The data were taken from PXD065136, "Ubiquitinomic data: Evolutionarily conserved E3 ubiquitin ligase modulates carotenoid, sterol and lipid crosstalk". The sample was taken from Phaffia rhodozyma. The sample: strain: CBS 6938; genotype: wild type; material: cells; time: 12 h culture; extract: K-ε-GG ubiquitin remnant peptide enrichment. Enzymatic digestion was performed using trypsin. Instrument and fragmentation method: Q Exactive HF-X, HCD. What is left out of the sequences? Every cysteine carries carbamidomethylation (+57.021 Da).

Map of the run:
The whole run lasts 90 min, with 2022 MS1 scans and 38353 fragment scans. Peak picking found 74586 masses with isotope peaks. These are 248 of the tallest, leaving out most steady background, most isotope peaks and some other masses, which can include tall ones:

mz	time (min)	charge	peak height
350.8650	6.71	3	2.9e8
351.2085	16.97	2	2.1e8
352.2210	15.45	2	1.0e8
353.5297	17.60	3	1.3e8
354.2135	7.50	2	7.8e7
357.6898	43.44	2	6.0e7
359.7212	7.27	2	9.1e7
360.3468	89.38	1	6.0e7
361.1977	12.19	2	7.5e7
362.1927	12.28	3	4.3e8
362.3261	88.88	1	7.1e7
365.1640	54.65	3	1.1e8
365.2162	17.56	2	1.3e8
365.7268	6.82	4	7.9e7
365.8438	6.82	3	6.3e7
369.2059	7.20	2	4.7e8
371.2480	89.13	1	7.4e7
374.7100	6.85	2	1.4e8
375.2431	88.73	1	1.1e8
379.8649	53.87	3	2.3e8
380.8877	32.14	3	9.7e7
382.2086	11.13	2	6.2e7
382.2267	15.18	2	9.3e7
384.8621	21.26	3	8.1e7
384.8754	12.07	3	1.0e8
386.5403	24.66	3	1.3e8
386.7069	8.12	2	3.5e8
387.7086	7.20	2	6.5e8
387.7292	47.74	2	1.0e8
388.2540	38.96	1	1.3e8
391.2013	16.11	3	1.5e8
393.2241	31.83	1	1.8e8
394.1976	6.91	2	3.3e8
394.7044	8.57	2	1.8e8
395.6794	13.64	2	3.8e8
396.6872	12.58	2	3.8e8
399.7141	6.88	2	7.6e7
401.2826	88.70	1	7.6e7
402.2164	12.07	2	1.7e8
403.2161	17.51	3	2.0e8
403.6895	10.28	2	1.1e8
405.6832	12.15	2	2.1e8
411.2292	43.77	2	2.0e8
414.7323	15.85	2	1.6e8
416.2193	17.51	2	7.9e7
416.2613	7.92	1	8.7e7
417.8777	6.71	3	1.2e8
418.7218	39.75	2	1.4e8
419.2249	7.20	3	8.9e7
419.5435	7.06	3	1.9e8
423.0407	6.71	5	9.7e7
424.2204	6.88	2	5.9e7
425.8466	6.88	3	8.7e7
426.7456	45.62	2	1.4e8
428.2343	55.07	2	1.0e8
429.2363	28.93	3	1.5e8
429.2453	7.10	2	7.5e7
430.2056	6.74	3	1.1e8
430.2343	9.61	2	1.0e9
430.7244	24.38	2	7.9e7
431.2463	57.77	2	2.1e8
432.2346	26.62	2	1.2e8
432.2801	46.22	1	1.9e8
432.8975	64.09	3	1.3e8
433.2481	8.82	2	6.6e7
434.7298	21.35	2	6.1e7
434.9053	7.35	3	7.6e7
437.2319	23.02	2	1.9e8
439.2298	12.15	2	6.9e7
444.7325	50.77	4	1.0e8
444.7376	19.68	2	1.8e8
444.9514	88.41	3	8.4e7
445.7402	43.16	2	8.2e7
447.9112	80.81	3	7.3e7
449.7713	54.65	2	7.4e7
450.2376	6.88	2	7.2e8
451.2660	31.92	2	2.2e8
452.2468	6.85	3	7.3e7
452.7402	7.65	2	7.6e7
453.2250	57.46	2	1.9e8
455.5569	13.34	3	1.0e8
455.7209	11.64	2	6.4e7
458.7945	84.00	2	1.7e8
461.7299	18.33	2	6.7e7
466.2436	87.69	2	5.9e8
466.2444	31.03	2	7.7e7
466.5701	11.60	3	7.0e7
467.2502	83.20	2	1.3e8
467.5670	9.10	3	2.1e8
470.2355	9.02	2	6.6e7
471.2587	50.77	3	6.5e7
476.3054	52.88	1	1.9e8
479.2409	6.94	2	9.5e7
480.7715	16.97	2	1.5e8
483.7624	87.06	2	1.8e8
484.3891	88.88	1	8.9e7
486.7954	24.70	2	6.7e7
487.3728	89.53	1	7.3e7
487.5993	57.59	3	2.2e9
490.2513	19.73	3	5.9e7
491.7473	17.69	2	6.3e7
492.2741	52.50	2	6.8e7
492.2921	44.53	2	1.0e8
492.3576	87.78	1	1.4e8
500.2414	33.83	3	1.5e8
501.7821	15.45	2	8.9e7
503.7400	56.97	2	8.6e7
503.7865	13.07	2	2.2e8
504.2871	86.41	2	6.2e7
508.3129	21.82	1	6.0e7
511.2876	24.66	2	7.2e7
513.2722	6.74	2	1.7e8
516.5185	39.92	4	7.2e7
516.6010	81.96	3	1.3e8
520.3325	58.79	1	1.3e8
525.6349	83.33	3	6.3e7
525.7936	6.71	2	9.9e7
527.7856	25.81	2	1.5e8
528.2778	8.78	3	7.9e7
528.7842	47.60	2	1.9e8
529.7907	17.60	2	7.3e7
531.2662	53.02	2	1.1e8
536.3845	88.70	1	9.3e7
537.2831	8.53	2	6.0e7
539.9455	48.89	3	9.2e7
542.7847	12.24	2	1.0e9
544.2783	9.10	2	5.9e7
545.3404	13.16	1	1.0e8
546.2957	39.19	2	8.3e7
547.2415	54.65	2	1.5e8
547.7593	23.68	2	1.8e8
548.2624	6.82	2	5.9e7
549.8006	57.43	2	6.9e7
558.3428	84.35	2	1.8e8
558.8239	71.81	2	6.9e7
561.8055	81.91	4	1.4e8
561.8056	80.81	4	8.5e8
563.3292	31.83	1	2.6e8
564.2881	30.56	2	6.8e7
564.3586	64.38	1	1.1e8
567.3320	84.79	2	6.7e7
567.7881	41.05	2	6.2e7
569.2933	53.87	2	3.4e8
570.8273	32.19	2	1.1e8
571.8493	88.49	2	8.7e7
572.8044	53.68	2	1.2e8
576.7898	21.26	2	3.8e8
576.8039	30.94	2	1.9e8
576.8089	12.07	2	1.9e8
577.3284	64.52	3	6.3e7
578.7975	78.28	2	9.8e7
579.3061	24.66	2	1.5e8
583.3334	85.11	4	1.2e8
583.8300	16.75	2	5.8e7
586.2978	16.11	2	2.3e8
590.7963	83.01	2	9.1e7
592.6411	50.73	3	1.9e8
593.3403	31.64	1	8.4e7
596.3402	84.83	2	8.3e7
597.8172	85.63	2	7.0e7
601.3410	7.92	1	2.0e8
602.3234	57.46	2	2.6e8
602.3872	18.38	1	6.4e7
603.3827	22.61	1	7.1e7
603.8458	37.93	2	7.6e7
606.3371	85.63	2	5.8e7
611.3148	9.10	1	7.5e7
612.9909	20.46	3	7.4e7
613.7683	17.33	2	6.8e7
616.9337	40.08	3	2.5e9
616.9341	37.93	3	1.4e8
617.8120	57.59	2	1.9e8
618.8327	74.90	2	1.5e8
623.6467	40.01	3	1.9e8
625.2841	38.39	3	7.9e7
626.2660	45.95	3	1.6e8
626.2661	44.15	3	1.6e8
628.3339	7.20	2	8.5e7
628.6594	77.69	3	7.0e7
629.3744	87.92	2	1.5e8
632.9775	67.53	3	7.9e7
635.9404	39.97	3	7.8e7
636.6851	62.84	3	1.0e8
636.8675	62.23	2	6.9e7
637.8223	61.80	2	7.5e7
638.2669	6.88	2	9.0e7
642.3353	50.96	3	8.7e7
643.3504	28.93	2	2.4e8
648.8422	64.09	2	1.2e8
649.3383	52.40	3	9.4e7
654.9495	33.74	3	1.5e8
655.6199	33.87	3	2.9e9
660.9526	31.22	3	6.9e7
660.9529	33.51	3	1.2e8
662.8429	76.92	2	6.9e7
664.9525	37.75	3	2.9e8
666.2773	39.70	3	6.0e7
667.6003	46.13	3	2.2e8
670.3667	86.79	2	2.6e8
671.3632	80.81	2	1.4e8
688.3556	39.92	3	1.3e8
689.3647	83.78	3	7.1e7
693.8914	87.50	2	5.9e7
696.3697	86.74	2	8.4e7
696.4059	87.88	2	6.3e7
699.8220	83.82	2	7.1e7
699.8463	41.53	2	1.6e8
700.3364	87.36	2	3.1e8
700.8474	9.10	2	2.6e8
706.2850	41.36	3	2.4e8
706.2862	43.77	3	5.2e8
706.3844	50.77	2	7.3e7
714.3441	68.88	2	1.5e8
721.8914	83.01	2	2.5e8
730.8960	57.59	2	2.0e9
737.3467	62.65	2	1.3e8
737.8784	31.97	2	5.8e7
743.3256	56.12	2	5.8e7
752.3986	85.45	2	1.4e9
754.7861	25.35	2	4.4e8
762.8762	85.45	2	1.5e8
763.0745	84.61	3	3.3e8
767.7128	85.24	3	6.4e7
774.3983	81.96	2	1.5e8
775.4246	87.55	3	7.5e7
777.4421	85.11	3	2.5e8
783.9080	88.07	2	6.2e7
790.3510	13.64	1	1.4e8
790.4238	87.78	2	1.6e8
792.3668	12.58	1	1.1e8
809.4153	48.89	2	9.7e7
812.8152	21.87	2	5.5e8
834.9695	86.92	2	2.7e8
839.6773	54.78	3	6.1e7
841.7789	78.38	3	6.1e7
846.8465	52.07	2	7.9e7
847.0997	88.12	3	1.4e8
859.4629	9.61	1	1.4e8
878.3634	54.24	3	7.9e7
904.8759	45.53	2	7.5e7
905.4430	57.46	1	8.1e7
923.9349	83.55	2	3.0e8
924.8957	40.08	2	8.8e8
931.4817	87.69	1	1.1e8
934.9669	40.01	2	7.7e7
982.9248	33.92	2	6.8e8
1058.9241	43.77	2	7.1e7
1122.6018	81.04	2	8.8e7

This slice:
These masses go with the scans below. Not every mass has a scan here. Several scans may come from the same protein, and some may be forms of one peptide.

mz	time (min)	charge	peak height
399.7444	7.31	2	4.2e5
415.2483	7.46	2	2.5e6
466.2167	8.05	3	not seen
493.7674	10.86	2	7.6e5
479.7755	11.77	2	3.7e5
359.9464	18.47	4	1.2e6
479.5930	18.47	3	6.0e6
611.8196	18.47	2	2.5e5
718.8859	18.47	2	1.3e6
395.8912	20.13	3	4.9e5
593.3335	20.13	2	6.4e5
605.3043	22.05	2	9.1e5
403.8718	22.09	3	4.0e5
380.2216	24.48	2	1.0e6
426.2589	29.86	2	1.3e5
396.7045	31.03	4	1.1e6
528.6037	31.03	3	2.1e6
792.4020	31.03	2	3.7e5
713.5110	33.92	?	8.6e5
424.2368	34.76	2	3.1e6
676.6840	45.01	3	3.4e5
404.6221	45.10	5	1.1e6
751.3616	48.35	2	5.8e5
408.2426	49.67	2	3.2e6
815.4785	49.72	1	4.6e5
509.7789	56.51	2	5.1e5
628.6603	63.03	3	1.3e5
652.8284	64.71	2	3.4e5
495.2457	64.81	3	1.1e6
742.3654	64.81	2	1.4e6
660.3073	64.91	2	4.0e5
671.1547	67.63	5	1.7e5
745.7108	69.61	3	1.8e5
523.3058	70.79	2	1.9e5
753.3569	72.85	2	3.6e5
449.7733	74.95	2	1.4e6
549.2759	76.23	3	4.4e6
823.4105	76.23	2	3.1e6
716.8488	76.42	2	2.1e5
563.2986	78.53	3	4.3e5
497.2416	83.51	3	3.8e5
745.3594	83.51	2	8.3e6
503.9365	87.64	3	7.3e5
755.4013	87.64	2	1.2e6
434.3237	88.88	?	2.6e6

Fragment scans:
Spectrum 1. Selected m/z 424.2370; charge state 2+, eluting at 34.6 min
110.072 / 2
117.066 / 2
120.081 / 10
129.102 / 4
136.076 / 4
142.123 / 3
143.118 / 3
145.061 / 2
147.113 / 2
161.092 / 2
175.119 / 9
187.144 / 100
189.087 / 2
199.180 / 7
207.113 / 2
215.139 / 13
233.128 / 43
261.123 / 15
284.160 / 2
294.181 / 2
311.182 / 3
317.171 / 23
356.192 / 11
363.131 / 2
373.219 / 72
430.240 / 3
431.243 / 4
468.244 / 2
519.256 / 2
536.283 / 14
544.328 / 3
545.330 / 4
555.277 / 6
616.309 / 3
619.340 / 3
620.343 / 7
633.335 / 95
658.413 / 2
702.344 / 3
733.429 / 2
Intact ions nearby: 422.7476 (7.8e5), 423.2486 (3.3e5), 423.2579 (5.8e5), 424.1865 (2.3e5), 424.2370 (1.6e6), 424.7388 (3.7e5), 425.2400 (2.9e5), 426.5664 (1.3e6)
Potential peptides:
1. TIPYPTR | 75%
Protein: Ribosomal protein S7 (A0A0F7SL29, Phaffia rhodozyma), if the peptide is right
Assigned peaks: 136.076 imm Y, 175.119 y1, 187.144 a2, 215.139 b2, 233.128 internal PY-CO, 261.123 internal PY, 294.181 b3-H2O, 317.171 y5++, 356.192 y3-NH3, 373.219 y3, 519.256 y4-NH3, 536.283 y4, 616.309 y5-NH3, 633.335 y5

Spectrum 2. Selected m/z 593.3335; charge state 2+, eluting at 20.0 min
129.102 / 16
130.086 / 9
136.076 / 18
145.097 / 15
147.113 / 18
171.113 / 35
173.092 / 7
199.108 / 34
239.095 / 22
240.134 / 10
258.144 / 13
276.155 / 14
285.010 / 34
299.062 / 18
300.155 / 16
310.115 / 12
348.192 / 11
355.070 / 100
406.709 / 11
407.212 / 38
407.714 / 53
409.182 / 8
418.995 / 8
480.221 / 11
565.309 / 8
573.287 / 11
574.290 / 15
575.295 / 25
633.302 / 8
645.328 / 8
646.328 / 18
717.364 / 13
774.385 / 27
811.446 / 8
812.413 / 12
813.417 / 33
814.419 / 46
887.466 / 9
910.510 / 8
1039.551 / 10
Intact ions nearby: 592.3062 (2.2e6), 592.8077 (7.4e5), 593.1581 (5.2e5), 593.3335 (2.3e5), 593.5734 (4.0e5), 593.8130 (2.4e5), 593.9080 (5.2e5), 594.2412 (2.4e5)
Potential peptides:
1. TRNPQITVEK | 90%
Protein: CUE1, KIS4 (A0A0F7SKU4, Phaffia rhodozyma)
Assigned peaks: 129.102 y1-H2O, 130.086 y1-NH3, 147.113 y1, 258.144 y2-H2O, 276.155 y2, 811.446 b7, 910.510 b8, 1039.551 b9

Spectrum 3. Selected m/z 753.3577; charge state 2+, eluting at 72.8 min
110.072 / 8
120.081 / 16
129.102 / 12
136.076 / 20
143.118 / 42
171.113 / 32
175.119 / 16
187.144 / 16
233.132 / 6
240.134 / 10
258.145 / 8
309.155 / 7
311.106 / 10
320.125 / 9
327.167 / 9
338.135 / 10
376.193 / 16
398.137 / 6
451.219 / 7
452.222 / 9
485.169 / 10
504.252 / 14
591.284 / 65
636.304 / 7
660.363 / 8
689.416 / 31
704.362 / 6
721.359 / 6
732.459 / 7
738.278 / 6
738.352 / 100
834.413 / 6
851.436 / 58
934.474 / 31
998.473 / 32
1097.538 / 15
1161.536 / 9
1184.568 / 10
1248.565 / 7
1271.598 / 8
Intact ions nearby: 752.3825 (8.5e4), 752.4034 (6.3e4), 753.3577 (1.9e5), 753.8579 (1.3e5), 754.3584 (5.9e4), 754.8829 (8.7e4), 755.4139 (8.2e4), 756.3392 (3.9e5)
Potential peptides:
1. GLSSYM[Oxidation]IFSQSNR | 99%
Protein: HMG box-containing protein (A0A0F7SYF4, Phaffia rhodozyma)
Assigned peaks: 120.081 imm F, 136.076 imm Y, 143.118 a2, 171.113 b2, 175.119 y1, 240.134 b3-H2O, 258.145 b3, 311.106 internal YM[Oxidation], 320.125 internal SSY-H2O, 327.167 b4-H2O, 338.135 internal SSY, 376.193 y3, 398.137 internal SYM[Oxidation], 451.219 internal LSSY, 485.169 internal SSYM[Oxidation], 504.252 y4, 591.284 y5, 704.362 b7-CH4SO, 721.359 parent-CH4SO++, 738.352 y6, 834.413 y7-NH3, 851.436 y7, 934.474 y8-CH4SO, 998.473 y8, 1097.538 y9-CH4SO, 1161.536 y9, 1184.568 y10-CH4SO, 1248.565 y10, 1271.598 y11-CH4SO

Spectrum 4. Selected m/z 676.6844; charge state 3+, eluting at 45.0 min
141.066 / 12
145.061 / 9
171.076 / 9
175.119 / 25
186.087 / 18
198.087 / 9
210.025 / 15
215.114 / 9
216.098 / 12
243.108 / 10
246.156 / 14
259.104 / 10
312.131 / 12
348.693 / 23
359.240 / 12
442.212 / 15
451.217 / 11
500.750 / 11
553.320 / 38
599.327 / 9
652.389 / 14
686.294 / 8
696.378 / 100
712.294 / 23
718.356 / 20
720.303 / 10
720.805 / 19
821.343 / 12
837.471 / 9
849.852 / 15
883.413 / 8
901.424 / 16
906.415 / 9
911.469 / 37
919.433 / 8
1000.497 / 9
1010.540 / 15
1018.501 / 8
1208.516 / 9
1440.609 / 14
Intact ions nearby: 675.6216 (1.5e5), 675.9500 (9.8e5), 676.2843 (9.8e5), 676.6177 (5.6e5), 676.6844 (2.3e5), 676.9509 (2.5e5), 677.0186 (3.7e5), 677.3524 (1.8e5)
Potential peptides:
1. TPTSGLSSSTVVSQPTVSHR | 90%
Protein: Cdc4 and related F-box and WD-40 proteins (A0A0F7SV92, Phaffia rhodozyma)
Assigned peaks: 175.119 y1, 348.693 y6++, 599.327 y5, 696.378 y6, 901.424 b10-H2O, 911.469 y8, 919.433 b10, 1000.497 b11-H2O, 1010.540 y9, 1018.501 b11

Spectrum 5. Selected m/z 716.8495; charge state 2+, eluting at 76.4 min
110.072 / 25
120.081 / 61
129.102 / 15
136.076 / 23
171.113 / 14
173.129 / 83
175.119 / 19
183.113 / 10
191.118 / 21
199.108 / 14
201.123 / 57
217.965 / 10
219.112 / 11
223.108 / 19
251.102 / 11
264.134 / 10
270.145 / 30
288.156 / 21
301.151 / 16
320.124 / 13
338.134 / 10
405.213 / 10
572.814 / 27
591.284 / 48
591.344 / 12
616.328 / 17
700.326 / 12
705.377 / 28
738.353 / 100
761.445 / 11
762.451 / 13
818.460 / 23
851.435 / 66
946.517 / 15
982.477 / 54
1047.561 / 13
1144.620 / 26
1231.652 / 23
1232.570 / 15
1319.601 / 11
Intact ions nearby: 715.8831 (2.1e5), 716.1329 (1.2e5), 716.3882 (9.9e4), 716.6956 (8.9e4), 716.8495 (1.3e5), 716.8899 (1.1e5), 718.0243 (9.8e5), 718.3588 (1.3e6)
Against scan 3, this peptide measures about 73.02 Da lighter. Shared peaks include that scan's y1, y5, y6 and y7.
Potential peptides:
1. LSSYMIFSQSNR | 99%
Protein: HMG box-containing protein (A0A0F7SYF4, Phaffia rhodozyma)
Assigned peaks: 120.081 imm F, 136.076 imm Y, 173.129 a2, 175.119 y1, 183.113 b2-H2O, 201.123 b2, 223.108 internal SY-CO, 251.102 internal SY, 270.145 b3-H2O, 288.156 b3, 320.124 internal SSY-H2O, 338.134 internal SSY, 591.284 y5, 738.353 y6, 851.435 y7, 982.477 y8, 1232.570 y10, 1319.601 y11

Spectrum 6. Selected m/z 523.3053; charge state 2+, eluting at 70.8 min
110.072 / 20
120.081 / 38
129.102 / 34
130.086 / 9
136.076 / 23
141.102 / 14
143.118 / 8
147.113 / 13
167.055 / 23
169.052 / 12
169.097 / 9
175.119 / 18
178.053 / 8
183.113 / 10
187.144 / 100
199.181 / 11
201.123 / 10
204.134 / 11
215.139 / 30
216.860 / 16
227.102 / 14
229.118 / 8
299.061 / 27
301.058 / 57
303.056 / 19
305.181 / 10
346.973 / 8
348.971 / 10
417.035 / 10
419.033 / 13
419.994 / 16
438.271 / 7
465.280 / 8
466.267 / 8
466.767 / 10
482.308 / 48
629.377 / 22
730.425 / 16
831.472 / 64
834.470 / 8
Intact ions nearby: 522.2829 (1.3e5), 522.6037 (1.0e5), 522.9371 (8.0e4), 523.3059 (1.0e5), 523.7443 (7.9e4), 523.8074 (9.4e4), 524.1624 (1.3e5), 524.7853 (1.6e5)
Potential peptides:
1. TITTFPPLR | 99%
Protein: Cdc4 and related F-box and WD-40 proteins (A0A0F7SV92, Phaffia rhodozyma)
Assigned peaks: 120.081 imm F, 175.119 y1, 187.144 a2, 215.139 b2, 465.280 y4-NH3, 482.308 y4, 629.377 y5, 730.425 y6, 831.472 y7

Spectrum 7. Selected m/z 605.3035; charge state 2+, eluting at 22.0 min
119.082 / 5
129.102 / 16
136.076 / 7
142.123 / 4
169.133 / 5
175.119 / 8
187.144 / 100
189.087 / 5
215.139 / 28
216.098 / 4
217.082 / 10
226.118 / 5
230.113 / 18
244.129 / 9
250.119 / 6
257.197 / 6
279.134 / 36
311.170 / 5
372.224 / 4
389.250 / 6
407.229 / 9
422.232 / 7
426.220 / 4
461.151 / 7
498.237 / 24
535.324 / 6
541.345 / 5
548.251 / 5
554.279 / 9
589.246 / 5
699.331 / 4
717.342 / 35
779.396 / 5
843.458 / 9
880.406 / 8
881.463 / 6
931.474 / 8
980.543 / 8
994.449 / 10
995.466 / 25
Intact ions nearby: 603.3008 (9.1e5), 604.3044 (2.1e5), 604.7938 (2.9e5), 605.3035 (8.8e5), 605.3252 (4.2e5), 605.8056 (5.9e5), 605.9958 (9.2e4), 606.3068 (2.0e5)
Potential peptides:
1. TLSEEDKKPY | 99%
Protein: HMG box-containing protein (A0A0F7SYF4, Phaffia rhodozyma)
Assigned peaks: 136.076 imm Y, 187.144 a2, 189.087 internal SE-CO, 215.139 b2, 217.082 internal SE, 244.129 internal DK, 257.197 internal KK, 279.134 y2, 372.224 internal DKK, 407.229 y3, 461.151 internal SEED, 498.237 y8++, 535.324 y4, 779.396 y6, 931.474 b8, 995.466 y8

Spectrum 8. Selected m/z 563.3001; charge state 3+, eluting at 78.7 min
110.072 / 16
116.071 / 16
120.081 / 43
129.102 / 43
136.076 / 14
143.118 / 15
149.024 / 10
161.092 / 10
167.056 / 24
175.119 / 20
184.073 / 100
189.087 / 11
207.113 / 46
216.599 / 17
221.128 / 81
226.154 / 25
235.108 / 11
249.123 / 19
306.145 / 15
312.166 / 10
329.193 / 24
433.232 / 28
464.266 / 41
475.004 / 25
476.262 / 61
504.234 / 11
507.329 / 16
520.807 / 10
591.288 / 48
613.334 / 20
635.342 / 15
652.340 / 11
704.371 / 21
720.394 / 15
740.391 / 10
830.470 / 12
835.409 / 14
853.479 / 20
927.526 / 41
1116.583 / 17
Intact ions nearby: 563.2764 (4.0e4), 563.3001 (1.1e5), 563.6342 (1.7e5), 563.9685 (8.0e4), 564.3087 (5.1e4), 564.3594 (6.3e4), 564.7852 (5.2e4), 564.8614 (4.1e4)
Potential peptides:
1. STSAPKPAIMIDFPGR | 99%
Protein: Steroid reductase required for elongation of the very long chain fatty acids (A0A0F7SXQ9, Phaffia rhodozyma)
Assigned peaks: 120.081 imm F, 161.092 a2, 175.119 y1, 189.087 b2, 312.166 y3-NH3, 329.193 y3, 476.262 y4, 507.329 internal PKPAI, 591.288 y5, 704.371 y6, 740.391 b8, 835.409 y7, 853.479 b9, 1116.583 y10

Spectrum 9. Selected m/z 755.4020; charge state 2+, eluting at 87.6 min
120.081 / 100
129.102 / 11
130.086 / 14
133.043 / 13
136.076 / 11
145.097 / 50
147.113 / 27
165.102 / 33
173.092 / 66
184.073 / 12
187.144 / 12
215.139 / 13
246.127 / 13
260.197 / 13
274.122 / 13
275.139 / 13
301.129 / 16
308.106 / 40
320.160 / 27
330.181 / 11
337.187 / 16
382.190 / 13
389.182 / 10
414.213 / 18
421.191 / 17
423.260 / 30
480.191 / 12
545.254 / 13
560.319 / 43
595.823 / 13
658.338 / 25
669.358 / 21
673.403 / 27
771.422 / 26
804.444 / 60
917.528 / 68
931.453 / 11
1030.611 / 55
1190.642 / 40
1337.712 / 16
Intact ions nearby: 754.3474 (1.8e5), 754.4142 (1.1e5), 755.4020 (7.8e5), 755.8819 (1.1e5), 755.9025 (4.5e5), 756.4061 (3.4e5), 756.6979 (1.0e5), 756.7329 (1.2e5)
Potential peptides:
1. TAFCLIMLHYIK | 99%
Protein: Steroid reductase required for elongation of the very long chain fatty acids (A0A0F7SXQ9, Phaffia rhodozyma)
Assigned peaks: 120.081 imm F, 129.102 y1-H2O, 130.086 y1-NH3, 133.043 imm C(cam), 136.076 imm Y, 145.097 a2, 147.113 y1, 173.092 b2, 246.127 internal CL-CO, 260.197 y2, 274.122 internal CL, 301.129 internal HY, 308.106 internal FC, 320.160 b3, 382.190 internal MLH, 414.213 internal LHY, 421.191 internal FCL, 423.260 y3, 480.191 b4, 545.254 internal MLHY, 560.319 y4, 595.823 y9++, 669.358 y10++, 673.403 y5, 804.444 y6, 917.528 y7, 1030.611 y8, 1190.642 y9, 1337.712 y10

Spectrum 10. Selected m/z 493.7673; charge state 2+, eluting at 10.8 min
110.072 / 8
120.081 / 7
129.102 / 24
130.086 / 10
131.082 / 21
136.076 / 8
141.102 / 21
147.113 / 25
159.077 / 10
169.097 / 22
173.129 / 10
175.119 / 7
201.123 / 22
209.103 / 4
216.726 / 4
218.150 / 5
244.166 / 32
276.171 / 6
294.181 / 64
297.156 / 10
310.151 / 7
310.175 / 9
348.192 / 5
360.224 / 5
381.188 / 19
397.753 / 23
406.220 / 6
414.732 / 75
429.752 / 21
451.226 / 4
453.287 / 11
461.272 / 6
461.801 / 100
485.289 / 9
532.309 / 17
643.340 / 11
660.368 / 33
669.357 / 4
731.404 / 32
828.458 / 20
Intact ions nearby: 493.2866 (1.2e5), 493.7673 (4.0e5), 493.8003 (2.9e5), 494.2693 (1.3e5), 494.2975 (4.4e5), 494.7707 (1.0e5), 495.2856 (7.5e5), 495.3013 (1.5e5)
Potential peptides:
1. SAPAQATGGVK | 99%
Protein: Histone H3 (A0A0F7SSL5, Phaffia rhodozyma)
Assigned peaks: 129.102 y1-H2O, 130.086 y1-NH3, 131.082 a2, 147.113 y1, 159.077 b2, 297.156 internal PAQ, 360.224 y4, 406.220 y9-NH3++, 414.732 y9++, 461.272 y5, 532.309 y6, 643.340 y7-NH3, 660.368 y7, 731.404 y8, 828.458 y9

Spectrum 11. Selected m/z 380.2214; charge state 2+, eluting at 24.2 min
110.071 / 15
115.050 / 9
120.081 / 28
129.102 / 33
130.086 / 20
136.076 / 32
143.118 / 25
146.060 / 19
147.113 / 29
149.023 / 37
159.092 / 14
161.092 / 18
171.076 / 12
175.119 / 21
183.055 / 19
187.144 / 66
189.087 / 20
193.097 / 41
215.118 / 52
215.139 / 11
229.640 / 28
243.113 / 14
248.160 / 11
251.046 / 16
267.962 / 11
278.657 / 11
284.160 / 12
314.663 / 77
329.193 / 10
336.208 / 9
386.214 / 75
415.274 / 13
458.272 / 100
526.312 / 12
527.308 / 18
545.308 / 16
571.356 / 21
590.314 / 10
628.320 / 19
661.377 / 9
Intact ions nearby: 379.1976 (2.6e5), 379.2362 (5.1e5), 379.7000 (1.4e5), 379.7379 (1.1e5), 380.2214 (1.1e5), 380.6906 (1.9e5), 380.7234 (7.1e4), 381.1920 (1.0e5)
Potential peptides:
1. TSLPVSR | 45%
Protein: Uncharacterized protein (A0A0F7SW43, Phaffia rhodozyma), if the peptide is right
Assigned peaks: 161.092 a2, 171.076 b2-H2O, 175.119 y1, 189.087 b2, 229.640 y4++, 284.160 b3-H2O, 458.272 y4, 571.356 y5

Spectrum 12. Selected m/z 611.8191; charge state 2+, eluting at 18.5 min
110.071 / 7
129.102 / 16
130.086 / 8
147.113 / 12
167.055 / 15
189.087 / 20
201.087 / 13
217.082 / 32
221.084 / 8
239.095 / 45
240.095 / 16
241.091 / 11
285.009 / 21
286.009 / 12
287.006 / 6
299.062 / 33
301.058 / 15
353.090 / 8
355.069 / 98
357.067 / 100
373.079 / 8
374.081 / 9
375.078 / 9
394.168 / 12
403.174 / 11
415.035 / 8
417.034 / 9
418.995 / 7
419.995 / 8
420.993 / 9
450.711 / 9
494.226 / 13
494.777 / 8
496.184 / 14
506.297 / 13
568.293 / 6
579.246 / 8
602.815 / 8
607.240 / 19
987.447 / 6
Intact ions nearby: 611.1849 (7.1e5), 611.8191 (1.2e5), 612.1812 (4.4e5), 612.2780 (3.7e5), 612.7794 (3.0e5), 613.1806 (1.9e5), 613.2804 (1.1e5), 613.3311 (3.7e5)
Potential peptides:
1. SEEDKKPYVK | 70%
Protein: HMG box-containing protein (A0A0F7SYF4, Phaffia rhodozyma), if the peptide is right
Assigned peaks: 129.102 y1-H2O, 130.086 y1-NH3, 147.113 y1, 189.087 a2, 217.082 b2, 494.777 y8-H2O++, 506.297 y4, 568.293 y9++, 602.815 parent-H2O++

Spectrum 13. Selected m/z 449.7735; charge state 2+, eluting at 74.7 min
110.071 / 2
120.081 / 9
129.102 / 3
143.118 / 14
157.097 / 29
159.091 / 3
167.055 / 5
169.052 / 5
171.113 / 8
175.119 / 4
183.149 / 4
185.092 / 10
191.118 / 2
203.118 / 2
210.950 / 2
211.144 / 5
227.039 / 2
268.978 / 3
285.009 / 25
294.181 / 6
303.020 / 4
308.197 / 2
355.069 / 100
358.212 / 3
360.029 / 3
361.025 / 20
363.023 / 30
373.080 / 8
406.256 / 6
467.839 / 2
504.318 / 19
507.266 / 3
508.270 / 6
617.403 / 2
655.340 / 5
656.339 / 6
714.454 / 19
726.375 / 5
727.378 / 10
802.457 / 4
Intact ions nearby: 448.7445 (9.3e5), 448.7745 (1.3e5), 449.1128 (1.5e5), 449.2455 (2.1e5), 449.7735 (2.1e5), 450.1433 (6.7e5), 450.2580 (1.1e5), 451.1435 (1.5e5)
Potential peptides:
1. SPPLPIFK | 99%
Protein: Ribosomal protein S7 (A0A0F7SL29, Phaffia rhodozyma)
Assigned peaks: 120.081 imm F, 129.102 y1-H2O, 157.097 a2, 185.092 b2, 294.181 y2, 308.197 internal PPL, 358.212 internal PIF, 406.256 y7++, 504.318 y4, 617.403 y5, 714.454 y6

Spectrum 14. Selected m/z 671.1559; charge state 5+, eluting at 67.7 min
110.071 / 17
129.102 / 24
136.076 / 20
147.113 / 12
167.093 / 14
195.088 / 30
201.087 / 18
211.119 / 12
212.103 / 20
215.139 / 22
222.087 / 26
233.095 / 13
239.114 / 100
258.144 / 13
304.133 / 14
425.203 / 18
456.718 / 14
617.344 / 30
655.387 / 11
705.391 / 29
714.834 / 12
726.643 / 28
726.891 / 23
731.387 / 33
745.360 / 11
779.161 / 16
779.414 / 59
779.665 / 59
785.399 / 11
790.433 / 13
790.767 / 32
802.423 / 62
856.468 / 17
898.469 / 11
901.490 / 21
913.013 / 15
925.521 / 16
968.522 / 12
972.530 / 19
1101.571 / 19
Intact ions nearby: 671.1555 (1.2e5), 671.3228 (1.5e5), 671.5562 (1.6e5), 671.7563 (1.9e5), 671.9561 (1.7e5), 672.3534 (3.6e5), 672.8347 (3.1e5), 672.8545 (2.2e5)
Potential peptides:
1. THPNPLDHAPNAYVLSSKPDRPENITVIQK | 90%
Protein: Uncharacterized protein (A0A0F7SW43, Phaffia rhodozyma)
Assigned peaks: 110.071 imm H, 129.102 y1-H2O, 136.076 imm Y, 147.113 y1, 211.119 a2, 239.114 b2, 258.144 y2-NH3, 456.718 b8++, 705.391 y12++, 714.834 b13++, 790.433 y21+++, 790.767 y21+++ isotope, 856.468 y15++, 913.013 y16++

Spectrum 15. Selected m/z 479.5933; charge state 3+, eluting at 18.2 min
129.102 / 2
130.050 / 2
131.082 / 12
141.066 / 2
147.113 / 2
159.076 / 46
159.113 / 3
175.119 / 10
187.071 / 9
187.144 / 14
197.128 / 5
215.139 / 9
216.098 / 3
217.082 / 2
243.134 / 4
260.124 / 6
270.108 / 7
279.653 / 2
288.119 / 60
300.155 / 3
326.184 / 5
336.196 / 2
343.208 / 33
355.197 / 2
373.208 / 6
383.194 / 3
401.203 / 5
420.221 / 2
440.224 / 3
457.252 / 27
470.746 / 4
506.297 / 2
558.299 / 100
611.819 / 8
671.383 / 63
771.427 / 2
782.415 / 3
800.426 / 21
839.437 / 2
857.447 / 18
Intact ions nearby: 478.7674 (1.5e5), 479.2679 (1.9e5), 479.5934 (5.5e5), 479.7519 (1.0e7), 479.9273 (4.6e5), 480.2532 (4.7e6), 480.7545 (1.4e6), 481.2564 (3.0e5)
Relative to scan 7, the neutral mass is about 227.17 Da heavier. Recurring here: scan 7's b2. Shifted by that mass, divided by the ion's charge: that scan's y2 to 506.297 (y4 here), y8++ to 611.819 (y10++ here).
Potential peptides:
1. TLSEEDKKPYVK | 90%
Protein: HMG box-containing protein (A0A0F7SYF4, Phaffia rhodozyma)
Assigned peaks: 129.102 y1-H2O, 147.113 y1, 187.144 a2, 197.128 b2-H2O, 215.139 b2, 506.297 y4, 611.819 y10++
Another precursor seems to contribute: TGEITNPAR (2+), giving 159.076 b2, 175.119 y1, 288.119 b3, 343.208 y3, 401.203 b4, 457.252 y4, 558.299 y5, 671.383 y6, 800.426 y7, 857.447 y8

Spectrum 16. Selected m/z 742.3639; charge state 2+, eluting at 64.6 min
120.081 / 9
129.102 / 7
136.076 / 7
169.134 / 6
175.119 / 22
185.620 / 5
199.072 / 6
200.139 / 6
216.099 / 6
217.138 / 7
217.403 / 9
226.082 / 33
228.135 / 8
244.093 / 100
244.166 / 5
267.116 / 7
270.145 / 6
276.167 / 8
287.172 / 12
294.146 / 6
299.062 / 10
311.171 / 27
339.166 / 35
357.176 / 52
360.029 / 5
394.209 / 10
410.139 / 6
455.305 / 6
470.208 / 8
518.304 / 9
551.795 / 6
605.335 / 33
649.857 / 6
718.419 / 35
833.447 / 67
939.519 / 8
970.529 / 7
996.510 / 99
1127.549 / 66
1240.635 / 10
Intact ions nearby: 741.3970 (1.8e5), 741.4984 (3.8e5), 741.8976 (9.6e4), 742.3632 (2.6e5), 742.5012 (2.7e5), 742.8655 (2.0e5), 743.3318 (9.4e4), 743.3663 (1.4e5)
Potential peptides:
1. ENIMYDLSK[GG]TR | 99%
Protein: CUE1, KIS4 (A0A0F7SKU4, Phaffia rhodozyma)
Assigned peaks: 136.076 imm Y, 175.119 y1, 200.139 internal NI-CO, 216.099 a2, 226.082 b2-H2O, 228.135 internal NI, 244.093 b2, 276.167 y2, 339.166 b3-H2O, 357.176 b3, 410.139 internal MYD, 470.208 b4-H2O, 518.304 y3, 605.335 y4, 718.419 y5, 833.447 y6, 996.510 y7, 1127.549 y8, 1240.635 y9

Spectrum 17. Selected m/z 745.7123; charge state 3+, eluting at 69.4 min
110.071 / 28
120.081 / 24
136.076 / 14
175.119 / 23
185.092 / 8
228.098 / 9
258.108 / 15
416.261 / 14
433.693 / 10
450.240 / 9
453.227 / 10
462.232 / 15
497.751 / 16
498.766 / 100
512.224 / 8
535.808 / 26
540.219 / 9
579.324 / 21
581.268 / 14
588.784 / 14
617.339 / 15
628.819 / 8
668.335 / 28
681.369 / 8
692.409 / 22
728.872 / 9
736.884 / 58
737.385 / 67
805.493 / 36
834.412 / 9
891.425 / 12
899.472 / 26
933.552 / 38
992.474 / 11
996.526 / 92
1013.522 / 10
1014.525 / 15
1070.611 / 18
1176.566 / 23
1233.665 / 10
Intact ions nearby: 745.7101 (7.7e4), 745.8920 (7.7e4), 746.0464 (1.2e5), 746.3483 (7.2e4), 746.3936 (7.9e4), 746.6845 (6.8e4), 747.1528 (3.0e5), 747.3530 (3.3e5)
Potential peptides:
1. STTHQLPSAASSAPPVENVWR | 90%
Protein: Uncharacterized protein (A0A0F7SW43, Phaffia rhodozyma)
Assigned peaks: 110.071 imm H, 175.119 y1, 450.240 y7++, 453.227 b9-H2O++, 462.232 b9++, 497.751 b10++, 498.766 y8++, 668.335 b6, 834.412 b8-H2O, 899.472 y7, 996.526 y8
Another precursor seems to contribute: EQYHQLLYGALR (2+), giving 258.108 b2, 416.261 y4, 579.324 y5, 692.409 y6, 805.493 y7, 933.552 y8, 1070.611 y9, 1233.665 y10

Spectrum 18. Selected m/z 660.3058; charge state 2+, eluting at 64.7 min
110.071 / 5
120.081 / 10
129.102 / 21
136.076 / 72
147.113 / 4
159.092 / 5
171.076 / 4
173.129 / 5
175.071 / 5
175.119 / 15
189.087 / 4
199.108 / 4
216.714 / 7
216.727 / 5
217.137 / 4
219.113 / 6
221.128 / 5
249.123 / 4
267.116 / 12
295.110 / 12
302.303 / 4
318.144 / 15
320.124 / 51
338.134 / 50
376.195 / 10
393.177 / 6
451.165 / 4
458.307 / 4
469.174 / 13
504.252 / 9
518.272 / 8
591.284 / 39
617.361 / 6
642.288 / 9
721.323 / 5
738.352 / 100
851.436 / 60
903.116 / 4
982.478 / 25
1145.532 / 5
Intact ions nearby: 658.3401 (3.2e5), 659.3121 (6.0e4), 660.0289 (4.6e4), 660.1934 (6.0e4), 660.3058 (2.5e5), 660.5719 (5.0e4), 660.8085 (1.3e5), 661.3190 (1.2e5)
Against scan 5, the neutral mass is about 113.09 Da lighter. Recurring here: scan 5's y1, y5, y6, y7 and y8. Moved by the same mass: scan 5's b3 to 175.071 (b2 here).
Potential peptides:
1. SSYMIFSQSNR | 99%
Protein: HMG box-containing protein (A0A0F7SYF4, Phaffia rhodozyma)
Assigned peaks: 120.081 imm F, 136.076 imm Y, 175.071 b2, 175.119 y1, 267.116 internal YM-CO, 295.110 internal YM, 320.124 b3-H2O, 338.134 b3, 376.195 y3, 451.165 b4-H2O, 469.174 b4, 504.252 y4, 591.284 y5, 721.323 y6-NH3, 738.352 y6, 851.436 y7, 982.478 y8, 1145.532 y9

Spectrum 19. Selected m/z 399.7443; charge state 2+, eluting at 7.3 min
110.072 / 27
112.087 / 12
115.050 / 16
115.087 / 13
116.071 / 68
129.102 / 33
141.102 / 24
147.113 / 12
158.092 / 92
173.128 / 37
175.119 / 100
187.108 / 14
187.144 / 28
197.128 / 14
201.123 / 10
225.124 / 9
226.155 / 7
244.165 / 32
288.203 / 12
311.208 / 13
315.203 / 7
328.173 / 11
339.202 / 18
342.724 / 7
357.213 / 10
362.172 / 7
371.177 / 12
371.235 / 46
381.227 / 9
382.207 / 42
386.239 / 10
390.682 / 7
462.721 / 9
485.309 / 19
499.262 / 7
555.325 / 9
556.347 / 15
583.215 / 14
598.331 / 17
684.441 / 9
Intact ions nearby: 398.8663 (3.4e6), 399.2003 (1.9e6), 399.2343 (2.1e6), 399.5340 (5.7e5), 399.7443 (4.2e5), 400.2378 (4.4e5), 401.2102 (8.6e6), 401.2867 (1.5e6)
Potential peptides:
1. K[GG]AVAAPK | 90%
Protein: HMG box-containing protein (A0A0F7SYF4, Phaffia rhodozyma)
Assigned peaks: 129.102 y1-H2O, 147.113 y1, 226.155 y2-H2O, 244.165 y2, 315.203 y3, 386.239 y4, 485.309 y5, 555.325 b5, 556.347 y6

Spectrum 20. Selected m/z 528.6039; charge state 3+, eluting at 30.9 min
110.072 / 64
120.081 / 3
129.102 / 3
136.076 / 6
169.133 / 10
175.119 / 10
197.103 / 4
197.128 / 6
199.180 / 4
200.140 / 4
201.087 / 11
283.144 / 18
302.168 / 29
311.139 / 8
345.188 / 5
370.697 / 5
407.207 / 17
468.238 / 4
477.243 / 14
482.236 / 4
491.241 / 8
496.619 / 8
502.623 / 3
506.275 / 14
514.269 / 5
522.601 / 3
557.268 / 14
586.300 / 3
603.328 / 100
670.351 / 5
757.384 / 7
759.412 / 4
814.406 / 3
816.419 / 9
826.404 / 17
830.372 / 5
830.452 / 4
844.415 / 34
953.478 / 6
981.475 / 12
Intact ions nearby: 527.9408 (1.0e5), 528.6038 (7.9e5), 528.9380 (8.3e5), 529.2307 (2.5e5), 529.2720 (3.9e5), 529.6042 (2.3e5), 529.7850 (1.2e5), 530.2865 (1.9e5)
Potential peptides:
1. TSRPDLSSHPVMTR | 99%
Protein: Disrupter of silencing SAS10 (A0A0F7SM45, Phaffia rhodozyma)
Assigned peaks: 110.072 imm H, 169.133 internal PV-CO, 175.119 y1, 197.128 internal PV, 302.168 y5++, 345.188 b3, 370.697 y6++, 407.207 y3, 482.236 b9-H2O++, 491.241 b9++, 506.275 y4, 514.269 y9++, 522.601 parent-H2O+++, 557.268 b5, 586.300 y5-NH3, 603.328 y5, 670.351 b6, 757.384 b7, 816.419 a8, 826.404 b8-H2O, 844.415 b8, 953.478 a9, 981.475 b9

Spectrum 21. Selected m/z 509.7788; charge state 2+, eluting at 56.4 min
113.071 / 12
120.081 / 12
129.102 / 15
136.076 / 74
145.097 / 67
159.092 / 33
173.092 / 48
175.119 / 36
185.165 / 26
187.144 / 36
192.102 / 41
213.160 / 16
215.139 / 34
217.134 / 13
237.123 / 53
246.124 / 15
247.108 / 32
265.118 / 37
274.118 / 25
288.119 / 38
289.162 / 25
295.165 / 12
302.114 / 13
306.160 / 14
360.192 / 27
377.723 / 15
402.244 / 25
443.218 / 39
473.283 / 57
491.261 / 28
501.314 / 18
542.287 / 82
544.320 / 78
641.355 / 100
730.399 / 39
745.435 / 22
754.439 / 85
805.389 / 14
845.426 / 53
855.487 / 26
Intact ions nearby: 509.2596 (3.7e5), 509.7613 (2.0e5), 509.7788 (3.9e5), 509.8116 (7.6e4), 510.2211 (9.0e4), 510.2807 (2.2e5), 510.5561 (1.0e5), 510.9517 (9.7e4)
Potential peptides: no confident match
Some peaks fit a peptide that may have been co-isolated: TADWAAIGGR (2+), giving 173.092 b2, 175.119 y1, 288.119 b3, 289.162 y3, 402.244 y4, 473.283 y5, 544.320 y6, 730.399 y7, 845.426 y8

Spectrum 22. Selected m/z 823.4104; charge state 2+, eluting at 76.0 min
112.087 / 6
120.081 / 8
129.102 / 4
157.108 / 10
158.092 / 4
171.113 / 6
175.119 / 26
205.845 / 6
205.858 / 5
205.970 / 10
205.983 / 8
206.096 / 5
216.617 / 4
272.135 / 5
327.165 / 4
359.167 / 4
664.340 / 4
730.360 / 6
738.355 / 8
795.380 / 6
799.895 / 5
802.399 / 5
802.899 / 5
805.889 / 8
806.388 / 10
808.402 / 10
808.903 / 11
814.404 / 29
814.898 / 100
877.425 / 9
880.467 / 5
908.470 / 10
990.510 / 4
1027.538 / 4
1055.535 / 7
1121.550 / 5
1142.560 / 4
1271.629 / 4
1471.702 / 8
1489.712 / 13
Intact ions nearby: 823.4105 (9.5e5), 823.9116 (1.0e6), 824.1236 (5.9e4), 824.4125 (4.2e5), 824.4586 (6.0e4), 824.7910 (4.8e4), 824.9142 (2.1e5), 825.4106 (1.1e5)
Relative to scan 18, the neutral mass is about 326.21 Da heavier. Shared peaks include scan 18's y1 and y6. Shifted by that mass: that scan's b3 to 664.340 (b6 here), b4 to 795.380 (b7 here).
Potential peptides:
1. RGLSSYMIFSQSNR | 99%
Protein: HMG box-containing protein (A0A0F7SYF4, Phaffia rhodozyma)
Assigned peaks: 112.087 imm R-NH3, 120.081 imm F, 157.108 y1-H2O, 158.092 y1-NH3, 171.113 internal GL, 175.119 y1, 272.135 y2-NH3, 359.167 y3-NH3, 664.340 b6, 738.355 y6, 795.380 b7, 814.404 parent-H2O++, 814.898 parent-NH3++, 880.467 a8, 908.470 b8, 1027.538 a9, 1055.535 b9, 1142.560 b10, 1471.702 b13, 1489.712 y13

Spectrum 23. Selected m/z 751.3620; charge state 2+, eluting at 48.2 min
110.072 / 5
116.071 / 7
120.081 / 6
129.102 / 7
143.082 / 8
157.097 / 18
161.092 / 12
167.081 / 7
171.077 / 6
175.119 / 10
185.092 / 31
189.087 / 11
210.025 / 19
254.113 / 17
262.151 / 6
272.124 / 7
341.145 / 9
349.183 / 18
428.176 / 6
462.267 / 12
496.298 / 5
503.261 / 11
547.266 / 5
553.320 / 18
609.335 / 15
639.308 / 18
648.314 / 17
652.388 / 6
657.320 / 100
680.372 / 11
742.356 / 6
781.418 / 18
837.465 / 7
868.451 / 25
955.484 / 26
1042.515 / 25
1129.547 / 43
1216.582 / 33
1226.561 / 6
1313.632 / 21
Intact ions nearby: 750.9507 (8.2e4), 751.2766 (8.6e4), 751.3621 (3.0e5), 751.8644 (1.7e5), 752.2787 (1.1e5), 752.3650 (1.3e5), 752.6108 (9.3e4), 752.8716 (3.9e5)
Potential peptides:
1. STPSSSSSTAFLSSR | 99%
Protein: Disrupter of silencing SAS10 (A0A0F7SM45, Phaffia rhodozyma)
Assigned peaks: 120.081 imm F, 157.097 internal PS-CO, 161.092 a2, 167.081 internal PS-H2O, 171.077 b2-H2O, 175.119 y1, 185.092 internal PS, 189.087 b2, 254.113 internal PSS-H2O, 262.151 y2, 272.124 internal PSS, 349.183 y3, 462.267 y4, 609.335 y5, 648.314 y13-H2O++, 657.320 y13++, 680.372 y6, 742.356 parent-H2O++, 781.418 y7, 868.451 y8, 955.484 y9, 1042.515 y10, 1129.547 y11, 1216.582 y12, 1313.632 y13

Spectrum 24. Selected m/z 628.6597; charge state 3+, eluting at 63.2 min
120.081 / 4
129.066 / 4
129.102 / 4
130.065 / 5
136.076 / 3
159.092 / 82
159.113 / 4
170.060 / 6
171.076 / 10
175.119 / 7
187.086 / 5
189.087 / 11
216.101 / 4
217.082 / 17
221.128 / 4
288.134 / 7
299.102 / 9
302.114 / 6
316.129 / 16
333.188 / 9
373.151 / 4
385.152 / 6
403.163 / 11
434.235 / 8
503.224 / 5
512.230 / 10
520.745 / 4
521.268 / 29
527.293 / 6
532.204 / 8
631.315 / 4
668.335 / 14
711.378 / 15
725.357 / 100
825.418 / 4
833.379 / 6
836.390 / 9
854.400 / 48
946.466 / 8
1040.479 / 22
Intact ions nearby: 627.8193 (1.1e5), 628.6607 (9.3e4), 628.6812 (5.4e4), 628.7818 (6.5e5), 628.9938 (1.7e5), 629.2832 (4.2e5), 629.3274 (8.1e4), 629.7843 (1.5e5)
Potential peptides:
1. TLSRDEMLLNPSPTGPR | 90%
Protein: Uncharacterized protein (A0A0F7SW43, Phaffia rhodozyma)
Assigned peaks: 175.119 y1, 221.128 b4-NH3++, 521.268 b9-H2O++, 527.293 y5, 711.378 y7, 825.418 y8, 833.379 b7, 946.466 b8
Another precursor seems to contribute: TDWEGFSTGTR (2+), giving 217.082 b2, 333.188 y3, 403.163 b3, 434.235 y4, 532.204 b4, 668.335 y6, 725.357 y7, 854.400 y8, 1040.479 y9

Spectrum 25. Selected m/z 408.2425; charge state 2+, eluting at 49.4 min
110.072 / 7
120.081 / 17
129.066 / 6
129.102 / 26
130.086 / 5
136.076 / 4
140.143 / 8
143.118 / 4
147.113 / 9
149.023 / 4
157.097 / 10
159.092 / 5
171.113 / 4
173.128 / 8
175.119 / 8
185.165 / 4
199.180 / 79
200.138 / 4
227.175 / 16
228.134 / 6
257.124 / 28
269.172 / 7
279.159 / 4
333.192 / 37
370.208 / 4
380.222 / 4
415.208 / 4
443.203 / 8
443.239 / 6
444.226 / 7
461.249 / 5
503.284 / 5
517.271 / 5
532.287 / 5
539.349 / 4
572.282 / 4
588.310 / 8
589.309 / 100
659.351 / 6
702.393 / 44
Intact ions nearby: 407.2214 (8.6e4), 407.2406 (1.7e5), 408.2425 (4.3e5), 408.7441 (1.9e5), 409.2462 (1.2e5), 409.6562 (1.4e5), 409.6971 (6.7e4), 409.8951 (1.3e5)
Potential peptides:
1. ILGAQWK | 99%
Protein: HMG box-containing protein (A0A0F7SYF4, Phaffia rhodozyma)
Assigned peaks: 129.066 internal GA, 129.102 y1-H2O, 130.086 y1-NH3, 143.118 internal LG-CO, 147.113 y1, 159.092 imm W, 171.113 internal LG, 199.180 a2, 227.175 b2, 257.124 internal GAQ, 333.192 y2, 370.208 internal LGAQ, 443.203 internal GAQW, 443.239 y3-H2O, 444.226 y3-NH3, 461.249 y3, 532.287 y4, 572.282 y5-NH3, 589.309 y5, 702.393 y6

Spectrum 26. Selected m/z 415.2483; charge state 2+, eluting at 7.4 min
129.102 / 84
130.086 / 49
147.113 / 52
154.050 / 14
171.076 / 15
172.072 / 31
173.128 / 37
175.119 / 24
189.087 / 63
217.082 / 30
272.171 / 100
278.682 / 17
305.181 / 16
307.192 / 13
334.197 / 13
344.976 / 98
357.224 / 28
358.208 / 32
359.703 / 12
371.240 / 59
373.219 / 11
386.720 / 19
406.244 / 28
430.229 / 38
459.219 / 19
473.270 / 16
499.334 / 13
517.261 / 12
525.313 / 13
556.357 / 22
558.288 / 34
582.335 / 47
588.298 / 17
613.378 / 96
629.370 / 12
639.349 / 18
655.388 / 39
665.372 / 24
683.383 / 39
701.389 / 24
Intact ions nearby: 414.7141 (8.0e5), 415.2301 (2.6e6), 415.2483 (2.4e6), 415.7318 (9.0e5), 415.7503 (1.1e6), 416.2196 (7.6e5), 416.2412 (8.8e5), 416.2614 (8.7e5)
Potential peptides:
1. SLRPAGTK | 99%
Protein: Steroid reductase required for elongation of the very long chain fatty acids (A0A0F7SXQ9, Phaffia rhodozyma)
Assigned peaks: 129.102 y1-H2O, 130.086 y1-NH3, 147.113 y1, 173.128 a2, 305.181 y3, 357.224 b3, 358.208 y4-H2O, 406.244 parent-H2O++, 473.270 y5, 525.313 b5, 582.335 b6, 629.370 y6, 655.388 a7, 665.372 b7-H2O, 683.383 b7

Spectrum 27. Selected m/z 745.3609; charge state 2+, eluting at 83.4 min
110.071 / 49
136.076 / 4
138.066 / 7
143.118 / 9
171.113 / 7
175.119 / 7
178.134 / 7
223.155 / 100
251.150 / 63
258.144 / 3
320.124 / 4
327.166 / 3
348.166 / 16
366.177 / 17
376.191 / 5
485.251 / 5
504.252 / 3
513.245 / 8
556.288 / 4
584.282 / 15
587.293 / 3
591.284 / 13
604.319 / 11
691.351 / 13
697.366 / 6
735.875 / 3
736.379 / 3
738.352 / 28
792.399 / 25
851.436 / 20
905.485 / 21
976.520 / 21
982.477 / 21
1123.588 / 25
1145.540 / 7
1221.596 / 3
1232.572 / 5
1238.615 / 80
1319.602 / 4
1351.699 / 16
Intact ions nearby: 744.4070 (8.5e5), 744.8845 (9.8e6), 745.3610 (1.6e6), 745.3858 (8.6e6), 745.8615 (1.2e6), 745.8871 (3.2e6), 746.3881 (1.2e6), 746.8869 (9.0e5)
Against scan 3, the neutral mass is about 15.99 Da lighter. The peaks in common include that scan's b2, b3, y1, y3, y4, y5, y6 and y7. Moved by the same mass: scan 3's y8 to 982.477, y9 to 1145.540, y10 to 1232.572.
Potential peptides:
1. GLSSYMIFSQSNR | 99%
Protein: HMG box-containing protein (A0A0F7SYF4, Phaffia rhodozyma)
Assigned peaks: 136.076 imm Y, 143.118 a2, 171.113 b2, 175.119 y1, 258.144 b3, 327.166 b4-H2O, 376.191 y3, 504.252 y4, 591.284 y5, 738.352 y6, 851.436 y7, 982.477 y8, 1145.540 y9, 1232.572 y10, 1319.602 y11
Another precursor seems to contribute: HIDFALTSPFGGAR (2+), giving 251.150 b2, 366.177 b3, 513.245 b4, 584.282 b5, 604.319 y6, 691.351 y7, 697.366 b6, 792.399 y8, 905.485 y9, 976.520 y10, 1123.588 y11, 1238.615 y12, 1351.699 y13

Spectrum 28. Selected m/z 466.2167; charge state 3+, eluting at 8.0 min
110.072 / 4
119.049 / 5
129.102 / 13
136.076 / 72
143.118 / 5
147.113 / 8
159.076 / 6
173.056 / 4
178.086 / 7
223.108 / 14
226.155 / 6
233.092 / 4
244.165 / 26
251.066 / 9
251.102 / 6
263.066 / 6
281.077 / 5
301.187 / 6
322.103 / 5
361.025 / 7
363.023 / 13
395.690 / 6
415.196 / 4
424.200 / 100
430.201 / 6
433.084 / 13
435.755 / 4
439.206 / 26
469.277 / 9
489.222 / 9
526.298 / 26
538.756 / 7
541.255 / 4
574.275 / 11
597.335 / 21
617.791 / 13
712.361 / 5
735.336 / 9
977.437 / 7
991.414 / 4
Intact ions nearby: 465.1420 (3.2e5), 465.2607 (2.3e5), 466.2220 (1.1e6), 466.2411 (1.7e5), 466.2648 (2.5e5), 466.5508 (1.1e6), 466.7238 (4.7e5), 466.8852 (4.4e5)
Potential peptides: none found

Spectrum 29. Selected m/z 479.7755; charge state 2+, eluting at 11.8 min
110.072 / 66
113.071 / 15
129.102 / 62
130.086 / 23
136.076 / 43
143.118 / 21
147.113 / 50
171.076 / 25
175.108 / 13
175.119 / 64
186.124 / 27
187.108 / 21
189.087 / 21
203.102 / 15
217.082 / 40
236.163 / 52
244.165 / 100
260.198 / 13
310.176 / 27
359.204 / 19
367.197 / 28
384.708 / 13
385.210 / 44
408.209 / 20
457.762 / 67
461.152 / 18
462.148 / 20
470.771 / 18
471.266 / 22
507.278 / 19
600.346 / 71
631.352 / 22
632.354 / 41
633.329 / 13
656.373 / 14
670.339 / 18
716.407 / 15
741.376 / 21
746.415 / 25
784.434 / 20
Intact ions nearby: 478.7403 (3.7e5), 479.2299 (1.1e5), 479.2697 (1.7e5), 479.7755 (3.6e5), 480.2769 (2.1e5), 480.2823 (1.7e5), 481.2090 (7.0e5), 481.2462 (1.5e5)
Potential peptides:
1. TTRPSIQR | 95%
Protein: Cdc4 and related F-box and WD-40 proteins (A0A0F7SV92, Phaffia rhodozyma)
Assigned peaks: 175.108 a2, 175.119 y1, 203.102 b2, 359.204 b3, 470.771 parent-H2O++, 471.266 parent-NH3++, 600.346 y5, 656.373 b6, 784.434 b7

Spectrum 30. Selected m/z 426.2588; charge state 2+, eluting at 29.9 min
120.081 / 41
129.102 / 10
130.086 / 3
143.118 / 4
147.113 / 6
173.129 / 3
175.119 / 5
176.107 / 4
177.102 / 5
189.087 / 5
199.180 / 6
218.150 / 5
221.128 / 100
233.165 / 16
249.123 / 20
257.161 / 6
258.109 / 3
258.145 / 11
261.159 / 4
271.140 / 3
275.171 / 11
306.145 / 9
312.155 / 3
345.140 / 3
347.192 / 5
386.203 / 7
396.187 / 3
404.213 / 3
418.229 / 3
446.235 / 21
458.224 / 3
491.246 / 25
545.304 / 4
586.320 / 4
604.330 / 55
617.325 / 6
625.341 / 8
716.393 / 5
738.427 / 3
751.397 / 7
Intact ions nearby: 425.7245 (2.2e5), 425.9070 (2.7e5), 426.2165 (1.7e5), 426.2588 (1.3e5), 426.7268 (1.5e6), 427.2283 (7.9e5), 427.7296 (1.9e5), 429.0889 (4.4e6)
Potential peptides:
1. ILEAIHR | 90%
Protein: Ribosomal protein S7 (A0A0F7SL29, Phaffia rhodozyma)
Assigned peaks: 175.119 y1, 199.180 a2, 625.341 y5, 738.427 y6

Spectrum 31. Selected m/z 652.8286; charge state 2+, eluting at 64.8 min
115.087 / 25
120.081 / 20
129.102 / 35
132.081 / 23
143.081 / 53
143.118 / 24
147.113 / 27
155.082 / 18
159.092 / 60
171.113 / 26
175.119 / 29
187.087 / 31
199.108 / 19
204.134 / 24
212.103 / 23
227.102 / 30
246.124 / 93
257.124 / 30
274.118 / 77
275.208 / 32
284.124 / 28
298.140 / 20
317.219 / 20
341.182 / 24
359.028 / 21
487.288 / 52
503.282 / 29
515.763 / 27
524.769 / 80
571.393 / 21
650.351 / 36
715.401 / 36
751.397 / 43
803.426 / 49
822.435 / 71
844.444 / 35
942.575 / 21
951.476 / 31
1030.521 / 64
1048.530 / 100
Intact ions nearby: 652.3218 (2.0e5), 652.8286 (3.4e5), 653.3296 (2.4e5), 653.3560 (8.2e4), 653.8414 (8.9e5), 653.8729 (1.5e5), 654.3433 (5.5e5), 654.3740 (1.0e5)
Potential peptides:
1. AANPEATFGELGK | 99%
Protein: HMG box-containing protein (A0A0F7SYF4, Phaffia rhodozyma)
Assigned peaks: 115.087 a2, 120.081 imm F, 129.102 y1-H2O, 143.081 b2, 143.118 internal LG-CO, 147.113 y1, 171.113 internal LG, 199.108 internal PE-CO, 204.134 y2, 212.103 internal NP, 227.102 internal PE, 257.124 b3, 298.140 internal PEA, 317.219 y3, 503.282 y5, 515.763 y10-H2O++, 524.769 y10++, 650.351 y6, 751.397 y7, 822.435 y8, 951.476 y9, 1030.521 y10-H2O, 1048.530 y10

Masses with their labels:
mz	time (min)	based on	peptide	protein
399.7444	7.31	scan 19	K[GG]AVAAPK	HMG box-containing protein (A0A0F7SYF4)
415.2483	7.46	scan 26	SLRPAGTK	Steroid reductase required for elongation of the very long chain fatty acids (A0A0F7SXQ9)
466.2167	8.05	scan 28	unknown	-
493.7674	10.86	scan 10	SAPAQATGGVK	Histone H3 (A0A0F7SSL5)
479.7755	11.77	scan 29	TTRPSIQR	Cdc4 and related F-box and WD-40 proteins (A0A0F7SV92)
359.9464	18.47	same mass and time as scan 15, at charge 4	TLSEEDKKPYVK	HMG box-containing protein (A0A0F7SYF4)
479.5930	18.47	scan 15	TLSEEDKKPYVK	HMG box-containing protein (A0A0F7SYF4)
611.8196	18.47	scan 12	SEEDKKPYVK (uncertain)	HMG box-containing protein (A0A0F7SYF4), if the peptide is right
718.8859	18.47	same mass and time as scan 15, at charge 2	TLSEEDKKPYVK	HMG box-containing protein (A0A0F7SYF4)
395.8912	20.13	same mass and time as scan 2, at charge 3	TRNPQITVEK	CUE1, KIS4 (A0A0F7SKU4)
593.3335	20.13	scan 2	TRNPQITVEK	CUE1, KIS4 (A0A0F7SKU4)
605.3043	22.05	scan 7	TLSEEDKKPY	HMG box-containing protein (A0A0F7SYF4)
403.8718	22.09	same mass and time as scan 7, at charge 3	TLSEEDKKPY	HMG box-containing protein (A0A0F7SYF4)
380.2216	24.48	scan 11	TSLPVSR (only a guess)	Uncharacterized protein (A0A0F7SW43), if the peptide is right
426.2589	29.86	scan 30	ILEAIHR	Ribosomal protein S7 (A0A0F7SL29)
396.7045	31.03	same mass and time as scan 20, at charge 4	TSRPDLSSHPVMTR	Disrupter of silencing SAS10 (A0A0F7SM45)
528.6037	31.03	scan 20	TSRPDLSSHPVMTR	Disrupter of silencing SAS10 (A0A0F7SM45)
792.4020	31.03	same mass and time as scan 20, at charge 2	TSRPDLSSHPVMTR	Disrupter of silencing SAS10 (A0A0F7SM45)
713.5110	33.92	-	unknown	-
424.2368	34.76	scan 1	TIPYPTR (uncertain)	Ribosomal protein S7 (A0A0F7SL29), if the peptide is right
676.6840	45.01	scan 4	TPTSGLSSSTVVSQPTVSHR	Cdc4 and related F-box and WD-40 proteins (A0A0F7SV92)
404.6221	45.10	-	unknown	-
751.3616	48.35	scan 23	STPSSSSSTAFLSSR	Disrupter of silencing SAS10 (A0A0F7SM45)
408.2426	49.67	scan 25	ILGAQWK	HMG box-containing protein (A0A0F7SYF4)
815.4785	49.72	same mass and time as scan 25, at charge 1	ILGAQWK	HMG box-containing protein (A0A0F7SYF4)
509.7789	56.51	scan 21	unknown	-
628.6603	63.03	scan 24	TLSRDEMLLNPSPTGPR	Uncharacterized protein (A0A0F7SW43)
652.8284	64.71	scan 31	AANPEATFGELGK	HMG box-containing protein (A0A0F7SYF4)
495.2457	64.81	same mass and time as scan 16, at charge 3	ENIMYDLSK[GG]TR	CUE1, KIS4 (A0A0F7SKU4)
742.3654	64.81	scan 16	ENIMYDLSK[GG]TR	CUE1, KIS4 (A0A0F7SKU4)
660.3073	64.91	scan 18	SSYMIFSQSNR	HMG box-containing protein (A0A0F7SYF4)
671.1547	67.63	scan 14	THPNPLDHAPNAYVLSSKPDRPENITVIQK	Uncharacterized protein (A0A0F7SW43)
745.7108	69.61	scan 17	STTHQLPSAASSAPPVENVWR	Uncharacterized protein (A0A0F7SW43)
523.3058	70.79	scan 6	TITTFPPLR	Cdc4 and related F-box and WD-40 proteins (A0A0F7SV92)
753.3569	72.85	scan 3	GLSSYM[Oxidation]IFSQSNR	HMG box-containing protein (A0A0F7SYF4)
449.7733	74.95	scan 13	SPPLPIFK	Ribosomal protein S7 (A0A0F7SL29)
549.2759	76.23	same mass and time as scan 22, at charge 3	RGLSSYMIFSQSNR	HMG box-containing protein (A0A0F7SYF4)
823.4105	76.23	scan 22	RGLSSYMIFSQSNR	HMG box-containing protein (A0A0F7SYF4)
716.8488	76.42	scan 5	LSSYMIFSQSNR	HMG box-containing protein (A0A0F7SYF4)
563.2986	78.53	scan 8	STSAPKPAIMIDFPGR	Steroid reductase required for elongation of the very long chain fatty acids (A0A0F7SXQ9)
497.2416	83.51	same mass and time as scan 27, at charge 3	GLSSYMIFSQSNR	HMG box-containing protein (A0A0F7SYF4)
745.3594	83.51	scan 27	GLSSYMIFSQSNR	HMG box-containing protein (A0A0F7SYF4)
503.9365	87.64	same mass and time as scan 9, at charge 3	TAFCLIMLHYIK	Steroid reductase required for elongation of the very long chain fatty acids (A0A0F7SXQ9)
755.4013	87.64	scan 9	TAFCLIMLHYIK	Steroid reductase required for elongation of the very long chain fatty acids (A0A0F7SXQ9)
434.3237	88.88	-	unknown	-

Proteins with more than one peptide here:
- Scans 2 and 16: 2 peptides of CUE1, KIS4 (A0A0F7SKU4, Phaffia rhodozyma). These scans cover residues 64-82 of its 202 residues.
- Scans 3, 5, 7, 15, 18, 19, 22, 25, 27 and 31: 9 peptides of HMG box-containing protein (A0A0F7SYF4, Phaffia rhodozyma). These scans cover residues 40-53, 58-89 and 124-130 of its 156 residues. Scan 12 may belong here too.
- Scans 4, 6 and 29: 3 peptides of Cdc4 and related F-box and WD-40 proteins (A0A0F7SV92, Phaffia rhodozyma). These scans cover residues 27-46, 95-103 and 351-358 of its 1150 residues.
- Scans 8, 9 and 26: 3 peptides of Steroid reductase required for elongation of the very long chain fatty acids (A0A0F7SXQ9, Phaffia rhodozyma). These scans cover residues 47-62, 175-186 and 270-277 of its 356 residues.
- Scans 13 and 30: 2 peptides of Ribosomal protein S7 (A0A0F7SL29, Phaffia rhodozyma). These scans cover residues 117-123 and 127-134 of its 227 residues. Scan 1 may belong here too.
- Scans 14, 17 and 24: 3 peptides of Uncharacterized protein (A0A0F7SW43, Phaffia rhodozyma). These scans cover residues 708-737, 892-912 and 1132-1148 of its 1530 residues. Scan 11 may belong here too.
- Scans 20 and 23: 2 peptides of Disrupter of silencing SAS10 (A0A0F7SM45, Phaffia rhodozyma). These scans cover residues 334-347 and 517-531 of its 761 residues.